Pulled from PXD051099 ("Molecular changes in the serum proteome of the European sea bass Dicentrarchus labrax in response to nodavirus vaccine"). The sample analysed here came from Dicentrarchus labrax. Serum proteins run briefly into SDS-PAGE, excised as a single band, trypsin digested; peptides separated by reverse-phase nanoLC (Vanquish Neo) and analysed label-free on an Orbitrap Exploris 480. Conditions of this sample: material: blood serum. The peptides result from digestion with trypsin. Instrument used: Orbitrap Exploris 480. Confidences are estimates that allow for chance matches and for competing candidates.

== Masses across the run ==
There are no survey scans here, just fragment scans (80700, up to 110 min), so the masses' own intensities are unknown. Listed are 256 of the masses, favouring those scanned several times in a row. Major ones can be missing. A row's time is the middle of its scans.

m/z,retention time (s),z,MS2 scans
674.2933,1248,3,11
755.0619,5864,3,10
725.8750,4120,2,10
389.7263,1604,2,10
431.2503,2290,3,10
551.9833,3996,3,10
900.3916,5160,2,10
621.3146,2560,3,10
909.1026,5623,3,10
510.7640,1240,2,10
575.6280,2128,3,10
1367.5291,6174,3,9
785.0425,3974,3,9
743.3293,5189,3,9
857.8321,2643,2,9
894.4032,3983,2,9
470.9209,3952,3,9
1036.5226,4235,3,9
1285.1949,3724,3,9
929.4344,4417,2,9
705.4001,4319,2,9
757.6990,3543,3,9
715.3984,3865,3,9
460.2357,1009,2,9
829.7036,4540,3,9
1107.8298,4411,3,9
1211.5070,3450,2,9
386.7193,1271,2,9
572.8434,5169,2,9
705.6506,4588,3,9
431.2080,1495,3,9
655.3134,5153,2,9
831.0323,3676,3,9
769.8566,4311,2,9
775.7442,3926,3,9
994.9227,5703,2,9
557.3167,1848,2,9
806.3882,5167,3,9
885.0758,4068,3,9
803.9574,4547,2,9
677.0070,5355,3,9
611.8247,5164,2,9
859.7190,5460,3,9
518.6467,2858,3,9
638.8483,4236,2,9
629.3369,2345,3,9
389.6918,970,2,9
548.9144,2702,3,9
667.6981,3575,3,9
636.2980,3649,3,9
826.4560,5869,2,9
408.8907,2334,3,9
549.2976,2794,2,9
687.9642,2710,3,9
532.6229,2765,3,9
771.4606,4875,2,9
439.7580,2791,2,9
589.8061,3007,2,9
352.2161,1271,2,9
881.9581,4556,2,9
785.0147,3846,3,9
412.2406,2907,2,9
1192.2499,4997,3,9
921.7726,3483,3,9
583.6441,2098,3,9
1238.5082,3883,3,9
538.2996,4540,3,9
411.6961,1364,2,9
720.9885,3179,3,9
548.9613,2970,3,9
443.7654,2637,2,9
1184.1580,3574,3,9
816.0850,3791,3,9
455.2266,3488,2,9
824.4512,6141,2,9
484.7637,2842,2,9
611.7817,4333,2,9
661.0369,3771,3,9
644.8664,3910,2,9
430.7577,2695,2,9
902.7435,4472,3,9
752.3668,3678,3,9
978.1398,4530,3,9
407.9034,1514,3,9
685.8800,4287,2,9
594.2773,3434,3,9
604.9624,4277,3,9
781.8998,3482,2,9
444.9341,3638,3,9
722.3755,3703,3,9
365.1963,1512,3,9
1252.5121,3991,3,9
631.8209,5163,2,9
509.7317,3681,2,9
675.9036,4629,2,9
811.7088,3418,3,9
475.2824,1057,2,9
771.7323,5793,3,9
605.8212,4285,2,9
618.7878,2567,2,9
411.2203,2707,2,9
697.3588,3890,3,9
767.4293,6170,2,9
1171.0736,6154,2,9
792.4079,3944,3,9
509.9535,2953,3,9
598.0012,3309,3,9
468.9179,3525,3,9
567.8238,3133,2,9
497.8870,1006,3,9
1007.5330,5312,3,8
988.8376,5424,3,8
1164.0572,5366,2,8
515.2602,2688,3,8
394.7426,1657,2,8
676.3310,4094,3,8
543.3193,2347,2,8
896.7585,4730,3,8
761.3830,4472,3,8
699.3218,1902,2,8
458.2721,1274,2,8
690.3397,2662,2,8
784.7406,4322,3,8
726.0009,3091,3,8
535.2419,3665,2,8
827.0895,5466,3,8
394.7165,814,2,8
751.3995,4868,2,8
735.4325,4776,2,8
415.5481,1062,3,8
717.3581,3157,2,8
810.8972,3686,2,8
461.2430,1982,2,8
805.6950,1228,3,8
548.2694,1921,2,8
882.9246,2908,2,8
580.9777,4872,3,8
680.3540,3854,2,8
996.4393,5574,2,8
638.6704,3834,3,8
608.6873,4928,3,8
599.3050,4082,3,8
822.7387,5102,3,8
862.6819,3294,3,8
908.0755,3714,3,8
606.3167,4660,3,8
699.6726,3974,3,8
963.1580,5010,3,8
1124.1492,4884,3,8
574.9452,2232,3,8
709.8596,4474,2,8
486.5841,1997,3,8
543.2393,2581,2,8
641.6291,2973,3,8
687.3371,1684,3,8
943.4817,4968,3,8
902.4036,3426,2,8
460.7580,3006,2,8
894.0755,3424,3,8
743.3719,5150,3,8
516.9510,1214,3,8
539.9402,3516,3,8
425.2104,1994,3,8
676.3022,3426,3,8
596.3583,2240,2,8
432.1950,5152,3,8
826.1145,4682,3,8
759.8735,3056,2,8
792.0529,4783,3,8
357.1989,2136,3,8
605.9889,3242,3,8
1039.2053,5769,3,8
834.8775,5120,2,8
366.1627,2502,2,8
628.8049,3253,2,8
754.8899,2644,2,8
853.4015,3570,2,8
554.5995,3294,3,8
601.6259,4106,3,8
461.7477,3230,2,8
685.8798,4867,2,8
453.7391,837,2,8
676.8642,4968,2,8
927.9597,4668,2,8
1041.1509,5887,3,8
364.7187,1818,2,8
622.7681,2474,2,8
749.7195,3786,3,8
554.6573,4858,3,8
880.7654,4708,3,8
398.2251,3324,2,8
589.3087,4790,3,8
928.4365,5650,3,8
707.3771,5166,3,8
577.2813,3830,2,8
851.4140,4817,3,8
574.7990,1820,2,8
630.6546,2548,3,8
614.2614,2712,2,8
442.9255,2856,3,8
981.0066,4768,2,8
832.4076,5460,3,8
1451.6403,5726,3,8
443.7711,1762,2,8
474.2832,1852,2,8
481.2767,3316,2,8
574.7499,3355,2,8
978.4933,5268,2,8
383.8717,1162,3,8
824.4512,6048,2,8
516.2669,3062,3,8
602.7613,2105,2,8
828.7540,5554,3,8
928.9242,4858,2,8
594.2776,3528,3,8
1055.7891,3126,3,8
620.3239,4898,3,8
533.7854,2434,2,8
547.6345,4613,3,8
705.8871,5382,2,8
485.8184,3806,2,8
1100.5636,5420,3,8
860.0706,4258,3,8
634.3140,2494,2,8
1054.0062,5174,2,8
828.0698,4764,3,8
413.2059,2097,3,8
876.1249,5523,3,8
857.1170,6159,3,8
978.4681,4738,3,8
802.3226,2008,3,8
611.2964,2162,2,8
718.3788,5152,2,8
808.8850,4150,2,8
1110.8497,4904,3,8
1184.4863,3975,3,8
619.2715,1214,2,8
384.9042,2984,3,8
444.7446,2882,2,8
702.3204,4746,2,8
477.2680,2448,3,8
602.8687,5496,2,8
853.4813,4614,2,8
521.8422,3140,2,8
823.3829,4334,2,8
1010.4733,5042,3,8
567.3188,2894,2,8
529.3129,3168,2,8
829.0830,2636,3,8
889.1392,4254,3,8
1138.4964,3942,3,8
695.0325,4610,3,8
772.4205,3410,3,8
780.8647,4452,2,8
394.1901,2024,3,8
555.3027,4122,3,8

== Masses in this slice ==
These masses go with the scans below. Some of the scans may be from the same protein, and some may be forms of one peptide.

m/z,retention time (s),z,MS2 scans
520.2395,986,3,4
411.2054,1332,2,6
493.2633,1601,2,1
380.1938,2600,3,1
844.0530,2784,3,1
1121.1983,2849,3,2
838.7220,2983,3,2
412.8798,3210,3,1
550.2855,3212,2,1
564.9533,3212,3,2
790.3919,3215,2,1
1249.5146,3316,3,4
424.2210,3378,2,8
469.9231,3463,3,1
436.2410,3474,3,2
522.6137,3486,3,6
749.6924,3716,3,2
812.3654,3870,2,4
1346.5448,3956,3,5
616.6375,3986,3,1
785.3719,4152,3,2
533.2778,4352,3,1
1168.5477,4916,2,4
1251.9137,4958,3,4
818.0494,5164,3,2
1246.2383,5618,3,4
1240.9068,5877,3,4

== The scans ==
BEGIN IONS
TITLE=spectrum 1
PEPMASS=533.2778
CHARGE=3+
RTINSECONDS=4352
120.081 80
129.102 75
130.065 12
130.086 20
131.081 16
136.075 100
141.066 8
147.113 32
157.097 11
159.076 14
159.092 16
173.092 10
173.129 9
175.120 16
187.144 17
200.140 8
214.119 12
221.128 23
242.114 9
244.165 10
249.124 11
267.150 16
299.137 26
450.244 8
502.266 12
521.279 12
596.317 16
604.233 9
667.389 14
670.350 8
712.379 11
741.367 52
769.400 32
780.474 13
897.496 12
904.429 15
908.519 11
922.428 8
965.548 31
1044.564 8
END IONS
Fragment assignments: {"y1 +K": 147.11, "y5": 712.38, "y6 +G": 769.40, "y7 +K": 897.50, "y8 +F": 1044.56, "y9²⁺ +F": 596.32, "b2 +GT": 159.08, "y1-H2O": 129.10, "y1-NH3": 130.09, "b2-H2O": 141.07, "b3-H2O": 242.11, "a2": 131.08, "imm(F)": 120.08, "imm(W)": 159.09}
Peptide: GTTFFFKGPHLW[Dioxidation]K (0.85)
Source protein: Hemopexin (hpxb, A0A8C4HWD1)

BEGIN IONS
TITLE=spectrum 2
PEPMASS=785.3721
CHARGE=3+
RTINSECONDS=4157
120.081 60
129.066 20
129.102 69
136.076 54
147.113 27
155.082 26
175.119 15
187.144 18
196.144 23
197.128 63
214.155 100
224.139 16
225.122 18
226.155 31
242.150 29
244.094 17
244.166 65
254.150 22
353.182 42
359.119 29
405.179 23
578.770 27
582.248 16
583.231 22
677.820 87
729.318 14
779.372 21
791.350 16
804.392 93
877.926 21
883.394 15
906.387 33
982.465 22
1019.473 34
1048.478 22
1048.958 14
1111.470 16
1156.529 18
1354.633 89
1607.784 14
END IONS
Fragment assignments: -
Peptide: no confident match

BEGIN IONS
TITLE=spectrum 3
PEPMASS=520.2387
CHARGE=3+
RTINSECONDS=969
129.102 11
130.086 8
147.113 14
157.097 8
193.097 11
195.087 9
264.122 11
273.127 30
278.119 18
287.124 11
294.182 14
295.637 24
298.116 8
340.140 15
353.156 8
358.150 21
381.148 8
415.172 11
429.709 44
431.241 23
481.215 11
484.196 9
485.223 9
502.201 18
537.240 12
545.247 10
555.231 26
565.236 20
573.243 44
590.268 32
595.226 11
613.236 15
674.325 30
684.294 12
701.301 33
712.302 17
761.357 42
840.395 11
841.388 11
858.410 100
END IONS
Fragment assignments: {"y1 +K": 147.11, "y2 +F": 294.18, "y3 +H": 431.24, "y5 +NE": 674.33, "y6 +S": 761.36, "y7 +P": 858.41, "y7²⁺": 429.71, "b3 +GYH": 358.15, "b4 +G": 415.17, "b5 +S": 502.20, "b6 +A": 573.24, "b6²⁺": 287.12, "b7 +Q": 701.30, "y1-H2O": 129.10, "y1-NH3": 130.09, "y7-H2O": 840.40, "y7-NH3": 841.39, "y8-NH3²⁺": 485.22, "b3-H2O": 340.14, "b5-H2O": 484.20, "b6-H2O": 555.23, "b6-H2O²⁺": 278.12, "a2": 193.10, "a6": 545.25, "int(HG)": 195.09, "int(HGSA)": 353.16, "int(PSNEH)": 565.24, "int(PSNEHF)": 712.30}
Peptide: GYHGSAQPSNEHFK (0.99)
Source protein: Hemopexin (hpxb, A0A8C4HWD1)

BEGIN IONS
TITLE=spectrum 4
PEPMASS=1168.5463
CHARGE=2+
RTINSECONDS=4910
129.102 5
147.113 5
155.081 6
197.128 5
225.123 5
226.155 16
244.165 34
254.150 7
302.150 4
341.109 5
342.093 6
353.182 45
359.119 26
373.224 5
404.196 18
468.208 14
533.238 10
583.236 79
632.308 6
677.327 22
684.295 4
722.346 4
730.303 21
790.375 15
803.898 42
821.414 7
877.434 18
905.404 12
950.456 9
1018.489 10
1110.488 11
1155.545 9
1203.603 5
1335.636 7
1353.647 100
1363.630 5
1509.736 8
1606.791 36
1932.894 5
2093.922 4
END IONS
Fragment assignments: {"y1 +K": 147.11, "y2 +P": 244.17, "y3 +C[Carbamidomethyl]": 404.20, "y4 +E": 533.24, "y5 +V": 632.31, "y7 +SA": 790.38, "y8 +D": 905.40, "y9 +L": 1018.49, "y10 +H": 1155.55, "y12 +PT": 1353.65, "y12²⁺": 677.33, "y14 +GV": 1509.74, "y15 +P": 1606.79, "y15²⁺": 803.90, "y16²⁺ +F": 877.43, "b2 +[Gln->pyro-Glu]-QI": 225.12, "b3 +Q": 353.18, "b4 +D": 468.21, "b5 +D": 583.24, "b6 +F": 730.30, "b18": 1932.89, "y1-H2O": 129.10, "y2-H2O": 226.16, "y12-H2O": 1335.64, "a2": 197.13, "int(PG)": 155.08, "int(PGV)": 254.15, "int(FPG)": 302.15, "int(QDD)": 359.12}
Peptide: [Gln->pyro-Glu]-QIQDDFPGVPTHLDSAVEC[Carbamidomethyl]PK (0.99)
Source protein: Hemopexin (hpxb, A0A8C4HWD1)

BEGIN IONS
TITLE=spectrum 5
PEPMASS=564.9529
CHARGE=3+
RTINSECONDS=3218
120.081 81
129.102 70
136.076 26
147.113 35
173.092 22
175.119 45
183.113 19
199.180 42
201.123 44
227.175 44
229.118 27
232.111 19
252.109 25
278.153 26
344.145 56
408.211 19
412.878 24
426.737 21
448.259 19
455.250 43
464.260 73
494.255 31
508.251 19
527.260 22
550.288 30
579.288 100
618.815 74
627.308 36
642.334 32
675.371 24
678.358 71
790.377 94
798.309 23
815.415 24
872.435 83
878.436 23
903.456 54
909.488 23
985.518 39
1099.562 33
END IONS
Fragment assignments: {"y1 +R": 175.12, "y4 +AAF": 464.26, "y5 +D": 579.29, "y6 +V": 678.36, "y7 +H": 815.42, "y7²⁺": 408.21, "y8 +G": 872.44, "y9 +I": 985.52, "y10 +N": 1099.56, "y10²⁺": 550.29, "y11²⁺ +H": 618.82, "y14²⁺ +DDI": 790.38, "y14³⁺": 527.26, "b2 +LD": 229.12, "b3 +D": 344.15, "b8": 878.44, "b9²⁺ +H": 508.25, "a2": 201.12, "int(HN)": 252.11, "imm(F)": 120.08}
Peptide: LDDIHNIGHVDAAFR (0.99)
Source protein: Hemopexin (hpxb, A0A8C4HWD1)

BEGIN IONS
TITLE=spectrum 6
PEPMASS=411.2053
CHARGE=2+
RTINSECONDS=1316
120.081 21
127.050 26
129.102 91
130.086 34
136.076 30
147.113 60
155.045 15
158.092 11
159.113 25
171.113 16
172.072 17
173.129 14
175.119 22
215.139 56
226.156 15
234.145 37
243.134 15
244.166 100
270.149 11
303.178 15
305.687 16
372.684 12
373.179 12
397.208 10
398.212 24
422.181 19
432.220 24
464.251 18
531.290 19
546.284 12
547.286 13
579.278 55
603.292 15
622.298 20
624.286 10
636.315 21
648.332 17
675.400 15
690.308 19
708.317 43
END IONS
Fragment assignments: {"y1 +K": 147.11, "y2 +P": 244.17, "y4 +GY": 464.25, "y5 +D": 579.28, "y6 +E": 708.32, "b2 +LE": 243.13, "y1-H2O": 129.10, "y1-NH3": 130.09, "y2-H2O": 226.16, "y6-H2O": 690.31, "a2": 215.14, "imm(Y)": 136.08}
Peptide: LEDGYPK (0.99)
Source protein: Hemopexin (hpxb, A0A8C4HWD1)

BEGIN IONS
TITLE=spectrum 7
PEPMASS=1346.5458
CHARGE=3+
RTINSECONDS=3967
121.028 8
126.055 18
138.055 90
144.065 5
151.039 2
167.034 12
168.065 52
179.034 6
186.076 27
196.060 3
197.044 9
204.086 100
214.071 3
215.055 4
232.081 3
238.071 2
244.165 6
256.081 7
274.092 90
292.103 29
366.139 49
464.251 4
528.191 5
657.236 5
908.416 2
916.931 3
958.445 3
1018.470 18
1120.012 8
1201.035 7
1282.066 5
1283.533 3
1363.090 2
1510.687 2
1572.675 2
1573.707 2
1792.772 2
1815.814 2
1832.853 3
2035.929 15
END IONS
Fragment assignments: -
Peptide: unknown

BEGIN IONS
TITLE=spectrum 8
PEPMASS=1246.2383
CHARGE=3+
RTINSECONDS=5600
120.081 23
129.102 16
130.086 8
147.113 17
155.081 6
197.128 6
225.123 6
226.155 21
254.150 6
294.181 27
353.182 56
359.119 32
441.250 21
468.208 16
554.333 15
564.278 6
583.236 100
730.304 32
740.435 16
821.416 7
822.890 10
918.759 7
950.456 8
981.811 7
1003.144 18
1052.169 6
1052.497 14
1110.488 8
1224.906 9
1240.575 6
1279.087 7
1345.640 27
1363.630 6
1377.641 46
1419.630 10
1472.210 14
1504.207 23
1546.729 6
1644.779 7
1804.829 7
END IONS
Relative to scan 4, the neutral mass is about 1400.62 Da heavier. Recurring here: scan 4's b2, b3, b4, b5, b6 and y1. Moved by the same mass, divided by the ion's charge: scan 4's y2 to 1644.78 (y14 here), y12²⁺ to 1377.64 (y24²⁺ here), y15²⁺ to 1504.21 (y27²⁺ here).
Fragment assignments: {"y1 +K": 147.11, "y2 +F": 294.18, "y3 +F": 441.25, "y4 +L": 554.33, "y6 +SV": 740.44, "y12": 1419.63, "y14 +PK": 1644.78, "y14²⁺": 822.89, "y24²⁺": 1377.64, "y27²⁺ +PGV": 1504.21, "b2 +[Gln->pyro-Glu]-QI": 225.12, "b3 +Q": 353.18, "b4 +D": 468.21, "b5 +D": 583.24, "b6 +F": 730.30, "b14": 1546.73, "y1-H2O": 129.10, "y1-NH3": 130.09, "y24-CH4SO²⁺": 1345.64, "y27-CH4SO²⁺": 1472.21, "a2": 197.13, "p-CH4SO³⁺": 1224.91, "int(PG)": 155.08, "int(PK)": 226.16, "int(PGV)": 254.15, "int(QDD)": 359.12, "int(PTHLD)": 564.28, "imm(F)": 120.08}
Peptide: [Gln->pyro-Glu]-QIQDDFPGVPTHLDSAVEC[Carbamidomethyl]PKGEC[Carbamidomethyl]M[Oxidation]ADSVLFFK (0.99)
Source protein: Hemopexin (hpxb, A0A8C4HWD1)

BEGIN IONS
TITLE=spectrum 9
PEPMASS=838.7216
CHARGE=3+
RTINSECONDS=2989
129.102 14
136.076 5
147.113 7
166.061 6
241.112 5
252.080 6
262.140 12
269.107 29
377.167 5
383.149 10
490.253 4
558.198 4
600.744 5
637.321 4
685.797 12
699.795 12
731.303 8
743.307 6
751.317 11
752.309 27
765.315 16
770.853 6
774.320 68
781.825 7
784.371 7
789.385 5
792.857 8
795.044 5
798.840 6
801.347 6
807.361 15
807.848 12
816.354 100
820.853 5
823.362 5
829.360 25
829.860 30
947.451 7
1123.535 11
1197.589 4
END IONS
Fragment assignments: {"y1 +K": 147.11, "y2 +D": 262.14, "y3 +D": 377.17, "y4 +L": 490.25, "y5 +F": 637.32, "y7 +YF": 947.45, "y9 +HI": 1197.59, "y12²⁺ +KHD": 789.39, "y18²⁺": 1123.54, "y19³⁺ +H": 795.04, "b2 +MH": 269.11, "b3 +N": 383.15, "y1-H2O": 129.10, "a2": 241.11, "imm(Y)": 136.08}
Peptide: MHNIDNPDKHDHIYFFLDDK (0.99)
Source protein: Hemopexin (hpxb, A0A8C4HWD1)

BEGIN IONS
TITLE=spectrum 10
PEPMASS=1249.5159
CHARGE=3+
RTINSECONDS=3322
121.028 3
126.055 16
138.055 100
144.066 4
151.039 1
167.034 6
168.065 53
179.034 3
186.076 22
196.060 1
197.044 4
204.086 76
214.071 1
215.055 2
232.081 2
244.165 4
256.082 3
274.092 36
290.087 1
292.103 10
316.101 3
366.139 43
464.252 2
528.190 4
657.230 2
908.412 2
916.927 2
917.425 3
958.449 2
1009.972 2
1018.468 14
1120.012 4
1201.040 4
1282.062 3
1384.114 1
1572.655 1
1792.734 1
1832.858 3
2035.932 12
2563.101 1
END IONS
Fragment assignments: -
Peptide: not identified

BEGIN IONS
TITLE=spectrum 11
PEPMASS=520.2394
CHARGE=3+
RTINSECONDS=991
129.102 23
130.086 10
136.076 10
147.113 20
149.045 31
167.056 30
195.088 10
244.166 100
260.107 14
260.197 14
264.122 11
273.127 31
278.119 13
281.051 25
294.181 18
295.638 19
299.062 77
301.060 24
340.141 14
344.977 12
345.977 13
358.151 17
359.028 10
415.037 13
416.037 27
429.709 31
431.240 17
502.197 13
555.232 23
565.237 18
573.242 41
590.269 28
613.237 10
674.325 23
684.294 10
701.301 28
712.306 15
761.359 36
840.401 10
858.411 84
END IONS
The same precursor as scan 3 and at about the same time. The peaks in common include scan 3's b7, y1, y2, y3, y5, y6, y7 and y7²⁺.
Fragment assignments: {"y1 +K": 147.11, "y2 +F": 294.18, "y3 +H": 431.24, "y5 +NE": 674.33, "y6 +S": 761.36, "y7 +P": 858.41, "y7²⁺": 429.71, "b3 +GYH": 358.15, "b6 +GSA": 573.24, "b7 +Q": 701.30, "y1-H2O": 129.10, "y1-NH3": 130.09, "y7-H2O": 840.40, "b3-H2O": 340.14, "b6-H2O": 555.23, "b6-H2O²⁺": 278.12, "int(HG)": 195.09, "int(PSNEH)": 565.24, "int(PSNEHF)": 712.31, "imm(Y)": 136.08}
Peptide: GYHGSAQPSNEHFK (0.99)
Source protein: Hemopexin (hpxb, A0A8C4HWD1)

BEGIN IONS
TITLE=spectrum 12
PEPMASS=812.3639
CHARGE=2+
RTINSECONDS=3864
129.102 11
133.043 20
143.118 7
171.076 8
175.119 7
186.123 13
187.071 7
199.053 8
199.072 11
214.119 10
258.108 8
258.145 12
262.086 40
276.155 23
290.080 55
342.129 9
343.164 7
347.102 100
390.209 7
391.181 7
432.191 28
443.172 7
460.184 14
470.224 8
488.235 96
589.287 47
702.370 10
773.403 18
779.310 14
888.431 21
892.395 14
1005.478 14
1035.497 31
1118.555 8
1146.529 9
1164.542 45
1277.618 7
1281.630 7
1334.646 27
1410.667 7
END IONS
Fragment assignments: {"y2 +EK": 276.16, "y3 +D": 391.18, "y4 +P": 488.24, "y5 +T": 589.29, "y6 +I": 702.37, "y7 +A": 773.40, "y8 +D": 888.43, "y9 +F": 1035.50, "y10 +E": 1164.54, "y11 +I": 1277.62, "y12 +G": 1334.65, "b2 +C[Carbamidomethyl]E": 290.08, "b3 +G": 347.10, "b4 +I": 460.18, "y1-H2O": 129.10, "y2-H2O": 258.15, "y4-H2O": 470.22, "y10-H2O": 1146.53, "a1": 133.04, "a2": 262.09, "a4": 432.19, "int(EG)": 187.07, "int(PDE)": 342.13}
Peptide: C[Carbamidomethyl]EGIEFDAITPDEK (0.99)
Source protein: Hemopexin (hpxb, A0A8C4HWD1)
Further peaks fit a co-eluting peptide: NVEYLLLSNNEC[Carbamidomethyl]R/2 at m/z 812.39, with y1 175.12, b2 214.12, b3 343.16, y6 779.31, y7 892.40, y8 1005.48, y9 1118.56, y10 1281.63, y11 1410.67

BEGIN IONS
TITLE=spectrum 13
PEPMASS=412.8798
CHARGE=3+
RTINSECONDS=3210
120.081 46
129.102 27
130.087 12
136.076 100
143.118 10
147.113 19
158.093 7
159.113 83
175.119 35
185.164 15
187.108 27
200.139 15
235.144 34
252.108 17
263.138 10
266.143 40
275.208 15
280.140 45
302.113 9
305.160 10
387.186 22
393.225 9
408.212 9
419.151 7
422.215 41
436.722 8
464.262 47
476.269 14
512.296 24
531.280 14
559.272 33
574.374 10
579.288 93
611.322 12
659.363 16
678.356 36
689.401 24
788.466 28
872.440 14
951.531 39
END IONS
Compared with scan 5, the neutral mass is about 456.22 Da lighter. Recurring here: that scan's y1, y4, y5, y6, y7²⁺ and y8. Shifted by that mass, divided by the ion's charge: scan 5's b8 to 422.22 (b4 here), b9²⁺ to 280.14 (b5²⁺ here).
Fragment assignments: {"y1 +R": 175.12, "y3 +AF": 393.23, "y4 +A": 464.26, "y5 +D": 579.29, "y6 +V": 678.36, "y7²⁺ +H": 408.21, "y8 +G": 872.44, "y8²⁺": 436.72, "b2 +HN": 252.11, "b4 +IG": 422.22, "b5 +H": 559.27, "b5²⁺": 280.14, "b7²⁺ +VD": 387.19, "y1-NH3": 158.09, "y2-NH3": 305.16, "a5": 531.28, "imm(F)": 120.08}
Peptide: HNIGHVDAAFR (0.99)
Source protein: Hemopexin (hpxb, A0A8C4HWD1)

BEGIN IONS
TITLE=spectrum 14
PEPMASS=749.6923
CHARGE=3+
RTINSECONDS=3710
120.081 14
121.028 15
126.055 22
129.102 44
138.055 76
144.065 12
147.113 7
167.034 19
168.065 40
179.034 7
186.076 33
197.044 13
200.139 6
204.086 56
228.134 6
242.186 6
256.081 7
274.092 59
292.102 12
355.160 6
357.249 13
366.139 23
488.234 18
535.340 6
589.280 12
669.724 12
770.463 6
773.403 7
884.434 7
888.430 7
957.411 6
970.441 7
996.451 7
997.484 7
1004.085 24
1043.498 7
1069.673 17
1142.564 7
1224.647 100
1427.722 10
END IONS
Relative to scan 12, this peptide measures about 623.34 Da heavier. The peaks in common include that scan's y4, y5, y7 and y8. Moved by the same mass: that scan's b3 to 970.44 (b9 here).
Fragment assignments: {"y1 +K": 147.11, "y4 +PDE": 488.23, "y5 +T": 589.28, "y7 +AI": 773.40, "y8 +D": 888.43, "y17²⁺": 996.45, "b9": 970.44, "y1-H2O": 129.10, "imm(F)": 120.08}
Peptide: AALPDRC[Carbamidomethyl]EGIEFDAITPDEK (0.90)
Source protein: Hemopexin (hpxb, A0A8C4HWD1)

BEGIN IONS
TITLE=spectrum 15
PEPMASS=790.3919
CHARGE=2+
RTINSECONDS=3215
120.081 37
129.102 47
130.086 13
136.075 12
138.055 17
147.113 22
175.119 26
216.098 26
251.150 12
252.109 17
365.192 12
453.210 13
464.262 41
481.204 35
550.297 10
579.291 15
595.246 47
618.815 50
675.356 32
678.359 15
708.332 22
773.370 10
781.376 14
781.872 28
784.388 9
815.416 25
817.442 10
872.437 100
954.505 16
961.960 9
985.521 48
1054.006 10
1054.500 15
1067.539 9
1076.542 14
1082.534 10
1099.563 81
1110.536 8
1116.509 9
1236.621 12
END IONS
Compared with scan 5, this peptide measures about 113.07 Da lighter. The peaks in common include scan 5's y4, y5, y6, y7, y8, y9, y10 and y11²⁺.
Fragment assignments: {"y1 +R": 175.12, "y4 +AAF": 464.26, "y5 +D": 579.29, "y6 +V": 678.36, "y7 +H": 815.42, "y8 +G": 872.44, "y9 +I": 985.52, "y10 +N": 1099.56, "y11 +H": 1236.62, "y11²⁺": 618.82, "y12²⁺ +I": 675.36, "b4": 481.20, "b5 +N": 595.25, "b6 +I": 708.33, "b10": 1116.51, "y10-NH3": 1082.53, "a4": 453.21, "p-H2O²⁺": 781.38, "p-NH3²⁺": 781.87, "int(IH)": 251.15, "int(HN)": 252.11, "int(IHN)": 365.19, "imm(F)": 120.08}
Peptide: DDIHNIGHVDAAFR (0.90)
Source protein: Hemopexin (hpxb, A0A8C4HWD1)

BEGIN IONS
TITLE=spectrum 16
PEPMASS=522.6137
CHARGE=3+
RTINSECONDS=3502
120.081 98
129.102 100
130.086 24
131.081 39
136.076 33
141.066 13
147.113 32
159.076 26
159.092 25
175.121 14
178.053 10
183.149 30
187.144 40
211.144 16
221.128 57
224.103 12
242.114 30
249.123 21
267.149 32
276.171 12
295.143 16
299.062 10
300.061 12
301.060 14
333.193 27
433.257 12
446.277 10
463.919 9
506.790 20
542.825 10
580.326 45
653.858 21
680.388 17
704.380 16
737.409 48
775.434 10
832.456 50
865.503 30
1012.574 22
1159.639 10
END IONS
Compared with scan 1, the neutral mass is about 31.99 Da lighter. Shared peaks include that scan's b2 and y1. Moved by the same mass, divided by the ion's charge: that scan's y5 to 680.39, y6 to 737.41, y7 to 865.50, y8 to 1012.57, y9²⁺ to 580.33.
Fragment assignments: {"y1 +K": 147.11, "y2 +W": 333.19, "y3 +L": 446.28, "y5 +PH": 680.39, "y6 +G": 737.41, "y7 +K": 865.50, "y7²⁺": 433.26, "y8 +F": 1012.57, "y8²⁺": 506.79, "y9 +F": 1159.64, "y9²⁺": 580.33, "y10²⁺ +F": 653.86, "y11²⁺ +T": 704.38, "b2 +GT": 159.08, "y1-H2O": 129.10, "y1-NH3": 130.09, "b2-H2O": 141.07, "b3-H2O": 242.11, "a2": 131.08, "int(TF-CO)": 221.13, "int(TF)": 249.12, "int(FF-CO)": 267.15, "int(FK)": 276.17, "int(FF)": 295.14, "imm(F)": 120.08, "imm(W)": 159.09}
Peptide: GTTFFFKGPHLWK (0.99)
Source protein: Hemopexin (hpxb, A0A8C4HWD1)

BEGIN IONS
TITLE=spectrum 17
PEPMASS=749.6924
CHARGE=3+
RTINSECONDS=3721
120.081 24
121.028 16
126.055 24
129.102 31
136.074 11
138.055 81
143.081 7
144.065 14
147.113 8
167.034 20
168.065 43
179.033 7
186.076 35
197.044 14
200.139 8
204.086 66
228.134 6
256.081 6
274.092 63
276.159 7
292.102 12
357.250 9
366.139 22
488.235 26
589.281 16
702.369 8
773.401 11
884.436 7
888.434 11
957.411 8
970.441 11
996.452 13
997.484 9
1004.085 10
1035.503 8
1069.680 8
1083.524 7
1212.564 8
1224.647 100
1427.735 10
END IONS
The same precursor as scan 14 and at about the same time. Shared peaks include that scan's b9, y1, y4, y5, y7, y8 and y17²⁺.
Fragment assignments: {"y1 +K": 147.11, "y2 +E": 276.16, "y4 +PD": 488.24, "y5 +T": 589.28, "y6 +I": 702.37, "y7 +A": 773.40, "y8 +D": 888.43, "y9 +F": 1035.50, "y17²⁺": 996.45, "b2 +AA": 143.08, "b9": 970.44, "b10 +I": 1083.52, "b11 +E": 1212.56, "y1-H2O": 129.10, "imm(F)": 120.08}
Peptide: AALPDRC[Carbamidomethyl]EGIEFDAITPDEK (0.99)
Source protein: Hemopexin (hpxb, A0A8C4HWD1)

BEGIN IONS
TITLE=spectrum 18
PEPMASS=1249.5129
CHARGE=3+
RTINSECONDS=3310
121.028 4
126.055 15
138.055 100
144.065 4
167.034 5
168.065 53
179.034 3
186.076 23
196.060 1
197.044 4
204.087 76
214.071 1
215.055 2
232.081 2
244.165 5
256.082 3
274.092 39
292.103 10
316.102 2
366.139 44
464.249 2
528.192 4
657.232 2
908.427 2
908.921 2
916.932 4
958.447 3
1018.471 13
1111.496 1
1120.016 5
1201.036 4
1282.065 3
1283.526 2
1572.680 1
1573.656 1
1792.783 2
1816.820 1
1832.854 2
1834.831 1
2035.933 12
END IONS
Fragment assignments: -
Peptide: none found

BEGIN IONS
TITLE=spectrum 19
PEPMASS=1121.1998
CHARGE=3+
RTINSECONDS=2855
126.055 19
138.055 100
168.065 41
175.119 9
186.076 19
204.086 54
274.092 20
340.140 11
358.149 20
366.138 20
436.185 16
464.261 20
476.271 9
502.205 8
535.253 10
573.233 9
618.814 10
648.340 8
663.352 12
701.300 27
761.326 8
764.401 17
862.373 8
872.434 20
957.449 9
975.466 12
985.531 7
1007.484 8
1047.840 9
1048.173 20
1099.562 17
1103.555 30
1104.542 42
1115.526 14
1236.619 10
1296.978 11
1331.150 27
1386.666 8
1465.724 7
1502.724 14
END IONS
Compared with scan 5, this peptide measures about 1668.74 Da heavier. Shared peaks include that scan's y1, y4, y8, y9, y10 and y11²⁺.
Fragment assignments: {"y1 +R": 175.12, "y4 +AAF": 464.26, "y8": 872.43, "y9 +I": 985.53, "y10 +N": 1099.56, "y11 +H": 1236.62, "y11²⁺": 618.81, "y23²⁺": 1331.15, "y27²⁺": 1502.72, "y28³⁺ +H": 1047.84, "b3 +GYH": 358.15, "b5 +GS": 502.21, "b6 +A": 573.23, "b7 +Q": 701.30, "y24-NH3²⁺": 1386.67, "b3-H2O": 340.14, "p-NH3³⁺": 1115.53, "y28³⁺+i": 1048.17}
Peptide: GYHGSAQPSNEHFKELDDIHNIGHVDAAFR (0.90)
Source protein: Hemopexin (hpxb, A0A8C4HWD1)

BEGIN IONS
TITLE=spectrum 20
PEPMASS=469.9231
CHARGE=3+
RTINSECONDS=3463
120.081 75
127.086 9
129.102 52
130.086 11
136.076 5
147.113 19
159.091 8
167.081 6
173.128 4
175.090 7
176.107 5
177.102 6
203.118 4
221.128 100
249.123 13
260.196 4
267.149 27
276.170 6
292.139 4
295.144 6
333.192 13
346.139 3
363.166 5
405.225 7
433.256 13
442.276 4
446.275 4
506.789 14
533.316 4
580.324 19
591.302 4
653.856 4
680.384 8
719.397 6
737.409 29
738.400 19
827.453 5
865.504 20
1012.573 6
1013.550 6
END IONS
Relative to scan 16, this peptide measures about 158.07 Da lighter. The peaks in common include that scan's y5, y6, y7, y7²⁺, y8, y8²⁺, y9²⁺ and y10²⁺.
Fragment assignments: {"y1 +K": 147.11, "y2 +W": 333.19, "y3 +L": 446.28, "y5 +PH": 680.38, "y6 +G": 737.41, "y7 +K": 865.50, "y7²⁺": 433.26, "y8 +F": 1012.57, "y8²⁺": 506.79, "y9²⁺ +F": 580.32, "y10²⁺ +F": 653.86, "b2 +TF": 249.12, "y1-H2O": 129.10, "y1-NH3": 130.09, "a2": 221.13, "int(FF-CO)": 267.15, "int(FK)": 276.17, "int(GPH)": 292.14, "int(FF)": 295.14, "int(GPHL)": 405.23, "imm(F)": 120.08, "imm(W)": 159.09}
Peptide: TFFFKGPHLWK (0.99)
Source protein: Hemopexin (hpxb, A0A8C4HWD1)

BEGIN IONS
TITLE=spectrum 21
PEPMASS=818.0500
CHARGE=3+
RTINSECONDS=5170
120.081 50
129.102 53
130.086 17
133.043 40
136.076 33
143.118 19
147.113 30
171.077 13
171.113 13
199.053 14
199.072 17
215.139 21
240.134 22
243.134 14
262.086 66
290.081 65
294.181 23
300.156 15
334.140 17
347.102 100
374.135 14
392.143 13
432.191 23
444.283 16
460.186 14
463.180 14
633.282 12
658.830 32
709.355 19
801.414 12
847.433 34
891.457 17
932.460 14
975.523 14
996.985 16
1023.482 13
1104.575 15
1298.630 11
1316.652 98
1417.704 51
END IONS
Against scan 12, the neutral mass is about 828.41 Da heavier. Shared peaks include that scan's b2, b3 and b4. Moved by the same mass: that scan's y2 to 1104.58 (y9 here), y4 to 1316.65 (y11 here), y5 to 1417.70 (y12 here).
Fragment assignments: {"y1 +K": 147.11, "y2 +F": 294.18, "y7": 847.43, "y8 +K": 975.52, "y9 +E": 1104.58, "y11 +PD": 1316.65, "y11²⁺": 658.83, "y12 +T": 1417.70, "y12²⁺": 709.36, "y14²⁺ +AI": 801.41, "y16²⁺ +FD": 932.46, "y17²⁺ +E": 996.99, "b2 +C[Carbamidomethyl]E": 290.08, "b3 +G": 347.10, "b4 +I": 460.19, "y1-H2O": 129.10, "y1-NH3": 130.09, "y11-H2O": 1298.63, "a1": 133.04, "a2": 262.09, "a4": 432.19, "int(GI-CO)": 143.12, "int(GI)": 171.11, "int(IT)": 215.14, "int(IE)": 243.13, "int(EGI)": 300.16, "int(FDA)": 334.14, "int(EFD-H2O)": 374.14, "int(EFD)": 392.14, "int(EFDA)": 463.18, "imm(F)": 120.08}
Peptide: C[Carbamidomethyl]EGIEFDAITPDEKGTTFFFK (0.99)
Source protein: Hemopexin (hpxb, A0A8C4HWD1)

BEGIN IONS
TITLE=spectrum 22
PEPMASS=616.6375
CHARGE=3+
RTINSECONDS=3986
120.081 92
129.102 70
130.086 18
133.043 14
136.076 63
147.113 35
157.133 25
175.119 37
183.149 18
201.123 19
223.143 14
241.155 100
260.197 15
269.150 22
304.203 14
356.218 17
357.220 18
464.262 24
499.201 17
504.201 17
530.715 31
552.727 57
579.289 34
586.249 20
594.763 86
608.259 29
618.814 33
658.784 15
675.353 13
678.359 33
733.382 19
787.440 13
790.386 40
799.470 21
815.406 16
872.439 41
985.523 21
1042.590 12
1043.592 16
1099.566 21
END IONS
Against scan 5, this peptide measures about 155.05 Da heavier. Shared peaks include scan 5's y4, y5, y6, y8, y9, y10, y11²⁺ and y14²⁺. Moved by the same mass: scan 5's b3 to 499.20 (b4 here).
Fragment assignments: {"y1 +R": 175.12, "y4 +AAF": 464.26, "y5 +D": 579.29, "y6 +V": 678.36, "y8 +GH": 872.44, "y9 +I": 985.52, "y10 +N": 1099.57, "y11²⁺ +H": 618.81, "y12²⁺ +I": 675.35, "y14²⁺ +DD": 790.39, "b2 +[Delta:H(2)C(2)]-EL": 269.15, "b4 +DD": 499.20, "a2": 241.16, "imm(F)": 120.08}
Peptide: [Delta:H(2)C(2)]-ELDDIHNIGHVDAAFR (0.85)
Source protein: Hemopexin (hpxb, A0A8C4HWD1)

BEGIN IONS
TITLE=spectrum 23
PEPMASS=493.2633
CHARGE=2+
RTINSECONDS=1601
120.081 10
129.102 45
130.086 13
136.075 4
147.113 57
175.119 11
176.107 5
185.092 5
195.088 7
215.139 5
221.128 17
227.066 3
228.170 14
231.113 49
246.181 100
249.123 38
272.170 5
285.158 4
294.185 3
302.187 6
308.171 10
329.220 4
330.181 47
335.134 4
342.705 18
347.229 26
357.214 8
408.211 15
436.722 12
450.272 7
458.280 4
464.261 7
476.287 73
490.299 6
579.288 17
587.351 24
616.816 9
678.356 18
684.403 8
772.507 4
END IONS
Fragment assignments: {"y1 +R": 175.12, "y4 +AAF": 464.26, "y5 +D": 579.29, "y6 +V": 678.36, "y7²⁺ +H": 408.21, "y8²⁺ +G": 436.72, "b3 +IGH": 308.17, "imm(F)": 120.08}
Peptide: IGHVDAAFR (0.45); or LGHVDAAFR (0.45)
These differ only by I and L, which have the same mass.
Source protein: Hemopexin (hpxb, A0A8C4HWD1)

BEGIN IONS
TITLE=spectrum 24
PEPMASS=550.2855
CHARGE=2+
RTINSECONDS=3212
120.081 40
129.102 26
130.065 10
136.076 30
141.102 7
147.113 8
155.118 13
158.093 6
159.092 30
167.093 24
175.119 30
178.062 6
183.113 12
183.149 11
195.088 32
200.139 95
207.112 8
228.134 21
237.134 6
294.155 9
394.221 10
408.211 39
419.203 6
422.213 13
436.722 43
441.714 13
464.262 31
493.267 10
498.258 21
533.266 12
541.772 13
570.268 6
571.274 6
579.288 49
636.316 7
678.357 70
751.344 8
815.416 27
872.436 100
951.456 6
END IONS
Against scan 13, the neutral mass is about 137.06 Da lighter. The peaks in common include that scan's y1, y4, y5, y6, y7²⁺, y8 and y8²⁺. Shifted by that mass: scan 13's b5 to 422.21 (b4 here).
Fragment assignments: {"y1 +R": 175.12, "y4 +AAF": 464.26, "y5 +D": 579.29, "y6 +V": 678.36, "y7 +H": 815.42, "y7²⁺": 408.21, "y8 +G": 872.44, "y8²⁺": 436.72, "y9²⁺ +I": 493.27, "b2 +NI": 228.13, "b4 +GH": 422.21, "b6 +VD": 636.32, "y1-NH3": 158.09, "a2": 200.14, "a4": 394.22, "p-NH3²⁺": 541.77, "int(GH-CO)": 167.09, "int(GH)": 195.09, "int(HV)": 237.13, "int(GHV)": 294.16, "imm(F)": 120.08}
Peptide: NIGHVDAAFR (0.99)
Source protein: Hemopexin (hpxb, A0A8C4HWD1)

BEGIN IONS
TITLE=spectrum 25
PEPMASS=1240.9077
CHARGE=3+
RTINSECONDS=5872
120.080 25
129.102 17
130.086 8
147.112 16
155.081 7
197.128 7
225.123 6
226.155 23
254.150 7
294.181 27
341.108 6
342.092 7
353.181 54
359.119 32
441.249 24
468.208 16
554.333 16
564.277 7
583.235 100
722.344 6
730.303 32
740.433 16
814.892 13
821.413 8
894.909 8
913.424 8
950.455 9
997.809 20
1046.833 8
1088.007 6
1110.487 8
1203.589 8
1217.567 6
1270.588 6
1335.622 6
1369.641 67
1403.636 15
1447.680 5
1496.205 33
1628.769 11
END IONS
Relative to scan 8, this peptide measures about 15.99 Da lighter. Recurring here: that scan's b4, b5, b6, y1, y2, y3, y4 and y6. Shifted by that mass, divided by the ion's charge: scan 8's y12 to 1403.64, y14 to 1628.77, y14²⁺ to 814.89, y24²⁺ to 1369.64, y27²⁺ to 1496.21.
Fragment assignments: {"y1 +K": 147.11, "y2 +F": 294.18, "y3 +F": 441.25, "y4 +L": 554.33, "y6 +SV": 740.43, "y10": 1217.57, "y12 +GE": 1403.64, "y14 +PK": 1628.77, "y14²⁺": 814.89, "y15²⁺ +C[Carbamidomethyl]": 894.91, "y19²⁺": 1088.01, "y22²⁺ +HLD": 1270.59, "y24²⁺ +PT": 1369.64, "y26²⁺ +GV": 1447.68, "y27²⁺ +P": 1496.21, "b2 +[Gln->pyro-Glu]-QI": 225.12, "b3 +Q": 353.18, "b4 +D": 468.21, "b5 +D": 583.24, "b6 +F": 730.30, "y1-H2O": 129.10, "y1-NH3": 130.09, "a2": 197.13, "int(PG)": 155.08, "int(PK)": 226.16, "int(PGV)": 254.15, "int(QDD)": 359.12, "int(PTHLD)": 564.28, "imm(F)": 120.08}
Peptide: [Gln->pyro-Glu]-QIQDDFPGVPTHLDSAVEC[Carbamidomethyl]PKGEC[Carbamidomethyl]MADSVLFFK (0.99)
Source protein: Hemopexin (hpxb, A0A8C4HWD1)

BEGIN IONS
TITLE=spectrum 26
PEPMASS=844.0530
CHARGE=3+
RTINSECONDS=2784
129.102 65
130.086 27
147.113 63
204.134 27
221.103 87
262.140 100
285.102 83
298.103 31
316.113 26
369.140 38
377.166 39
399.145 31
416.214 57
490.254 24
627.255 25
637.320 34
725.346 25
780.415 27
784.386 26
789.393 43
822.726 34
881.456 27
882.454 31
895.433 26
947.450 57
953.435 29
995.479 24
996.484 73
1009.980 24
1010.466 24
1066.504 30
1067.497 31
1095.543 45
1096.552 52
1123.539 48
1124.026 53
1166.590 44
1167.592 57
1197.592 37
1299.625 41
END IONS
Compared with scan 9, the neutral mass is about 15.99 Da heavier. Recurring here: that scan's y2, y3, y4, y5, y7, y9, y12²⁺ and y18²⁺. Moved by the same mass: scan 9's b2 to 285.10, b3 to 399.15.
Fragment assignments: {"y1 +K": 147.11, "y2 +D": 262.14, "y3 +D": 377.17, "y4 +L": 490.25, "y5 +F": 637.32, "y6 +F": 784.39, "y7 +Y": 947.45, "y9 +HI": 1197.59, "y11²⁺ +HD": 725.35, "y12²⁺ +K": 789.39, "y14²⁺ +PD": 895.43, "y17²⁺ +IDN": 1066.50, "y18²⁺ +N": 1123.54, "b2 +M[Oxidation]H": 285.10, "b3 +N": 399.15, "b5 +ID": 627.26, "y1-H2O": 129.10, "y1-NH3": 130.09, "b2-CH4SO": 221.10, "p-CH4SO³⁺": 822.73}
Peptide: M[Oxidation]HNIDNPDKHDHIYFFLDDK (0.99)
Source protein: Hemopexin (hpxb, A0A8C4HWD1)

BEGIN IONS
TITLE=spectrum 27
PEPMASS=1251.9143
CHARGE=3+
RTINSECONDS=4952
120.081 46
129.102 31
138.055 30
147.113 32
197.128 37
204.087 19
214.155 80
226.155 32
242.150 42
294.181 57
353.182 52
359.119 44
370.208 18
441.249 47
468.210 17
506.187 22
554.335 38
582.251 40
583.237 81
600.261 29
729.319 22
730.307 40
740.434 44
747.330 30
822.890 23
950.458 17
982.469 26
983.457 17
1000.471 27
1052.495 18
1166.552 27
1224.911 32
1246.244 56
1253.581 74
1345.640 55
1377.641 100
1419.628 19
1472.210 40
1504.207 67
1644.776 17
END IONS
Against scan 8, the neutral mass is about 17.03 Da heavier. Shared peaks include scan 8's y3, y4, y6, y12, y14, y14²⁺, y24²⁺ and y27²⁺. Moved by the same mass: scan 8's b2 to 242.15, b3 to 370.21, b5 to 600.26, b6 to 747.33.
Fragment assignments: {"y1 +K": 147.11, "y2 +F": 294.18, "y3 +F": 441.25, "y4 +L": 554.34, "y6 +SV": 740.43, "y12": 1419.63, "y14 +PK": 1644.78, "y14²⁺": 822.89, "y24²⁺": 1377.64, "y27²⁺ +PGV": 1504.21, "b2 +QI": 242.15, "b3 +Q": 370.21, "b5 +DD": 600.26, "b6 +F": 747.33, "b9 +PGV": 1000.47, "y1-H2O": 129.10, "y24-CH4SO²⁺": 1345.64, "y27-CH4SO²⁺": 1472.21, "b3-NH3": 353.18, "b4-NH3": 468.21, "b5-H2O": 582.25, "b5-NH3": 583.24, "b6-H2O": 729.32, "b6-NH3": 730.31, "b9-H2O": 982.47, "a2": 214.16, "p-NH3³⁺": 1246.24, "int(VP)": 197.13, "int(PK)": 226.16, "int(QDD)": 359.12, "int(QDDF)": 506.19, "imm(F)": 120.08}
Peptide: QIQDDFPGVPTHLDSAVEC[Carbamidomethyl]PKGEC[Carbamidomethyl]M[Oxidation]ADSVLFFK (0.90)
Source protein: Hemopexin (hpxb, A0A8C4HWD1)

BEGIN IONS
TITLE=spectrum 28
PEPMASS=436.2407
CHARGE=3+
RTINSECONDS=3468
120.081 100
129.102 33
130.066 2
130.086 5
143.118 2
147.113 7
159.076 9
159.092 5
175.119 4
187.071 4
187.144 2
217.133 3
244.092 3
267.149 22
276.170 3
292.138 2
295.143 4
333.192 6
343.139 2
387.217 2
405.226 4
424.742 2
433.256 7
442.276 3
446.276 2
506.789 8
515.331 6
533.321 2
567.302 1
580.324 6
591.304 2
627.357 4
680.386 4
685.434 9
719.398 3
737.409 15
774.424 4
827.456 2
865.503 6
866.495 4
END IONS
Relative to scan 20, this peptide measures about 101.05 Da lighter. Shared peaks include scan 20's y2, y3, y5, y6, y7, y7²⁺, y8²⁺ and y9²⁺.
Fragment assignments: {"y1 +K": 147.11, "y2 +W": 333.19, "y3 +L": 446.28, "y5 +PH": 680.39, "y6 +G": 737.41, "y7 +K": 865.50, "y7²⁺": 433.26, "y8²⁺ +F": 506.79, "y9²⁺ +F": 580.32, "y9³⁺": 387.22, "b2 +FF": 295.14, "y1-H2O": 129.10, "y1-NH3": 130.09, "y7-NH3²⁺": 424.74, "a2": 267.15, "int(FK)": 276.17, "int(GPH)": 292.14, "int(GPHL)": 405.23, "imm(F)": 120.08, "imm(W)": 159.09}
Peptide: FFFKGPHLWK (0.99)
Source protein: Hemopexin (hpxb, A0A8C4HWD1)

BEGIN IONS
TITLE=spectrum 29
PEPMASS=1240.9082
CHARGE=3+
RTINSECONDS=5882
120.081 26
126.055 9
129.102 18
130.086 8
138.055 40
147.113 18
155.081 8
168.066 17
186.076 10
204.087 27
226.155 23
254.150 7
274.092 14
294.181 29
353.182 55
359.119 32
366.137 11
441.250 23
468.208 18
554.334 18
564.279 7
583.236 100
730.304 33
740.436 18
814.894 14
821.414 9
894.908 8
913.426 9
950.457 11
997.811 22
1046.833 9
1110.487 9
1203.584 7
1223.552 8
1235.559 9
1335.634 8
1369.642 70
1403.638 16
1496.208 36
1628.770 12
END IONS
The same precursor as scan 25 and at about the same time. The peaks in common include that scan's y4, y6, y12, y14, y14²⁺, y15²⁺, y24²⁺ and y27²⁺.
Fragment assignments: {"y1 +K": 147.11, "y2 +F": 294.18, "y3 +F": 441.25, "y4 +L": 554.33, "y6 +SV": 740.44, "y12": 1403.64, "y14 +PK": 1628.77, "y14²⁺": 814.89, "y15²⁺ +C[Carbamidomethyl]": 894.91, "y24²⁺": 1369.64, "y27²⁺ +PGV": 1496.21, "b3 +[Gln->pyro-Glu]-QIQ": 353.18, "b4 +D": 468.21, "b5 +D": 583.24, "b6 +F": 730.30, "y1-H2O": 129.10, "y1-NH3": 130.09, "int(PG)": 155.08, "int(PK)": 226.16, "int(PGV)": 254.15, "int(QDD)": 359.12, "int(PTHLD)": 564.28, "imm(F)": 120.08}
Peptide: [Gln->pyro-Glu]-QIQDDFPGVPTHLDSAVEC[Carbamidomethyl]PKGEC[Carbamidomethyl]MADSVLFFK (0.90)
Source protein: Hemopexin (hpxb, A0A8C4HWD1)

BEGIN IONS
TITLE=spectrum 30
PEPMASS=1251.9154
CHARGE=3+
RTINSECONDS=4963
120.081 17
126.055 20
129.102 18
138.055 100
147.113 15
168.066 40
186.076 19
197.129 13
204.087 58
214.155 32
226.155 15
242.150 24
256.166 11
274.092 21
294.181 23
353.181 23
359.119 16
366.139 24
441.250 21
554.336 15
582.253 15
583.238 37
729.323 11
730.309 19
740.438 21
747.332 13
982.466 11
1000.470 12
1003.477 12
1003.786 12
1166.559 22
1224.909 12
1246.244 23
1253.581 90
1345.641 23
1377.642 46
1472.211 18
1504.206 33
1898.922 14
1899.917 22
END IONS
Same precursor as scan 27 and at about the same time. Shared peaks include scan 27's b9, y1, y2, y3, y4, y6, y24²⁺ and y27²⁺.
Fragment assignments: {"y1 +K": 147.11, "y2 +F": 294.18, "y3 +F": 441.25, "y4 +L": 554.34, "y6 +SV": 740.44, "y24²⁺": 1377.64, "y27²⁺ +PGV": 1504.21, "b2 +QI": 242.15, "b6": 747.33, "b9 +PGV": 1000.47, "y1-H2O": 129.10, "y24-CH4SO²⁺": 1345.64, "y27-CH4SO²⁺": 1472.21, "b3-NH3": 353.18, "b5-H2O": 582.25, "b5-NH3": 583.24, "b6-H2O": 729.32, "b6-NH3": 730.31, "b9-H2O": 982.47, "a2": 214.16, "p-NH3³⁺": 1246.24, "int(VP)": 197.13, "int(PK)": 226.16, "int(QDD)": 359.12, "imm(F)": 120.08}
Peptide: QIQDDFPGVPTHLDSAVEC[Carbamidomethyl]PKGEC[Carbamidomethyl]M[Oxidation]ADSVLFFK (0.90)
Source protein: Hemopexin (hpxb, A0A8C4HWD1)

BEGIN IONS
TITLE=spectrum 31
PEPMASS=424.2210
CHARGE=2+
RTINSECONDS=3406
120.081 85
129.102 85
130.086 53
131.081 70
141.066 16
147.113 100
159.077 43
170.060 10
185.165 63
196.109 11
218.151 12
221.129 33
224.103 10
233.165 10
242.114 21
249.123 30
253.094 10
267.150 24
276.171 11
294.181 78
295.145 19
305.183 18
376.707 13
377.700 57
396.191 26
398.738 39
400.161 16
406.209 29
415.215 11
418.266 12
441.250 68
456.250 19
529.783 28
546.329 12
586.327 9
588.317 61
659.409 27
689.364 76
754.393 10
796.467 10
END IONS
Relative to scan 16, this peptide measures about 718.39 Da lighter. Recurring here: scan 16's b2 and y1. Shifted by that mass: that scan's y8 to 294.18 (y2 here), y9 to 441.25 (y3 here).
Fragment assignments: {"y1 +K": 147.11, "y2 +F": 294.18, "y3 +F": 441.25, "y4 +F": 588.32, "y5 +T": 689.36, "b2 +GT": 159.08, "y1-H2O": 129.10, "y1-NH3": 130.09, "y2-H2O": 276.17, "b2-H2O": 141.07, "b3-H2O": 242.11, "a2": 131.08, "p-H2O²⁺": 415.22, "int(TF-CO)": 221.13, "int(TF)": 249.12, "int(FF-CO)": 267.15, "int(FF)": 295.15, "int(TFF)": 396.19, "imm(F)": 120.08}
Peptide: GTTFFFK (0.99)
Source protein: Hemopexin (hpxb, A0A8C4HWD1)
Further peaks fit a co-eluting peptide: VLFDHLQLSAK/3 at m/z 424.24, with y2 218.15, y3 305.18, y4 418.27, y6 659.41, y7 796.47

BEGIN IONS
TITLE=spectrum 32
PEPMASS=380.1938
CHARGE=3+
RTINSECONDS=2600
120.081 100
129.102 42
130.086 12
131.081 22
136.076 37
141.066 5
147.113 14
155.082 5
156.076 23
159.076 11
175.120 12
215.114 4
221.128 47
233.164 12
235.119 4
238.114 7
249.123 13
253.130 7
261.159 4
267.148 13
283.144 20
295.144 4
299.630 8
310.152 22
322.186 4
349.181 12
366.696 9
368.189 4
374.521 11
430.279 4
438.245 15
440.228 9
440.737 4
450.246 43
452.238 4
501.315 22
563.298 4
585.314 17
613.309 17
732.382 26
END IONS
Relative to scan 31, the neutral mass is about 291.13 Da heavier. The peaks in common include that scan's b2. Shifted by that mass: scan 31's y1 to 438.25 (y4 here), y2 to 585.31 (y5 here), y3 to 732.38 (y6 here).
Fragment assignments: {"y1 +H": 156.08, "y2 +P": 253.13, "y3 +G": 310.15, "y4 +K": 438.25, "y5 +F": 585.31, "y6 +F": 732.38, "y6²⁺": 366.70, "y7²⁺ +F": 440.23, "b2 +GT": 159.08, "y2-H2O": 235.12, "b2-H2O": 141.07, "a2": 131.08, "p-NH3³⁺": 374.52, "int(GP)": 155.08, "int(TF-CO)": 221.13, "int(TF)": 249.12, "int(FF-CO)": 267.15, "int(FF)": 295.14, "imm(F)": 120.08}
Peptide: GTTFFFKGPH (0.99)
Source protein: Hemopexin (hpxb, A0A8C4HWD1)

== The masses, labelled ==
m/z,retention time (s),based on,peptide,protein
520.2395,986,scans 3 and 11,GYHGSAQPSNEHFK,hpxb
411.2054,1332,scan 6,LEDGYPK,hpxb
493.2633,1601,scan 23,IGHVDAAFR (I or L uncertain),hpxb
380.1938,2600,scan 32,GTTFFFKGPH,hpxb
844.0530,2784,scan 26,M[Oxidation]HNIDNPDKHDHIYFFLDDK,hpxb
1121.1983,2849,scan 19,GYHGSAQPSNEHFKELDDIHNIGHVDAAFR,hpxb
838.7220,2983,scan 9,MHNIDNPDKHDHIYFFLDDK,hpxb
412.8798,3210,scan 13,HNIGHVDAAFR,hpxb
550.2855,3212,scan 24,NIGHVDAAFR,hpxb
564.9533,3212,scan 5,LDDIHNIGHVDAAFR,hpxb
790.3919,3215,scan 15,DDIHNIGHVDAAFR,hpxb
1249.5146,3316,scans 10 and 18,not assigned,-
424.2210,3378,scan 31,GTTFFFK,hpxb
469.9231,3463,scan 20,TFFFKGPHLWK,hpxb
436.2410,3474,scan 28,FFFKGPHLWK,hpxb
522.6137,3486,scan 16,GTTFFFKGPHLWK,hpxb
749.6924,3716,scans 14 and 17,AALPDRC[Carbamidomethyl]EGIEFDAITPDEK,hpxb
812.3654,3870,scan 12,C[Carbamidomethyl]EGIEFDAITPDEK,hpxb
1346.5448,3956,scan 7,not assigned,-
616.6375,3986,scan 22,[Delta:H(2)C(2)]-ELDDIHNIGHVDAAFR,hpxb
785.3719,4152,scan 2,not assigned,-
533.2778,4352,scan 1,GTTFFFKGPHLW[Dioxidation]K,hpxb
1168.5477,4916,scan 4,[Gln->pyro-Glu]-QIQDDFPGVPTHLDSAVEC[Carbamidomethyl]PK,hpxb
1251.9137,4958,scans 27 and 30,QIQDDFPGVPTHLDSAVEC[Carbamidomethyl]PKGEC[Carbamidomethyl]M[Oxidation]ADSVLFFK,hpxb
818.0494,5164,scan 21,C[Carbamidomethyl]EGIEFDAITPDEKGTTFFFK,hpxb
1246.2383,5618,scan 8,[Gln->pyro-Glu]-QIQDDFPGVPTHLDSAVEC[Carbamidomethyl]PKGEC[Carbamidomethyl]M[Oxidation]ADSVLFFK,hpxb
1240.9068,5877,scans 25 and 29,[Gln->pyro-Glu]-QIQDDFPGVPTHLDSAVEC[Carbamidomethyl]PKGEC[Carbamidomethyl]MADSVLFFK,hpxb

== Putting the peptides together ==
- Scans 1, 3, 4, 5, 6, 8, 9, 11, 12, 13, 14, 15, 16, 17, 19, 20, 21, 22, 23, 24, 25, 26, 27, 28, 29, 30, 31 and 32: 20 peptides of Hemopexin (hpxb, A0A8C4HWD1). These scans cover residues 49-131 and 140-179 of its 449 residues.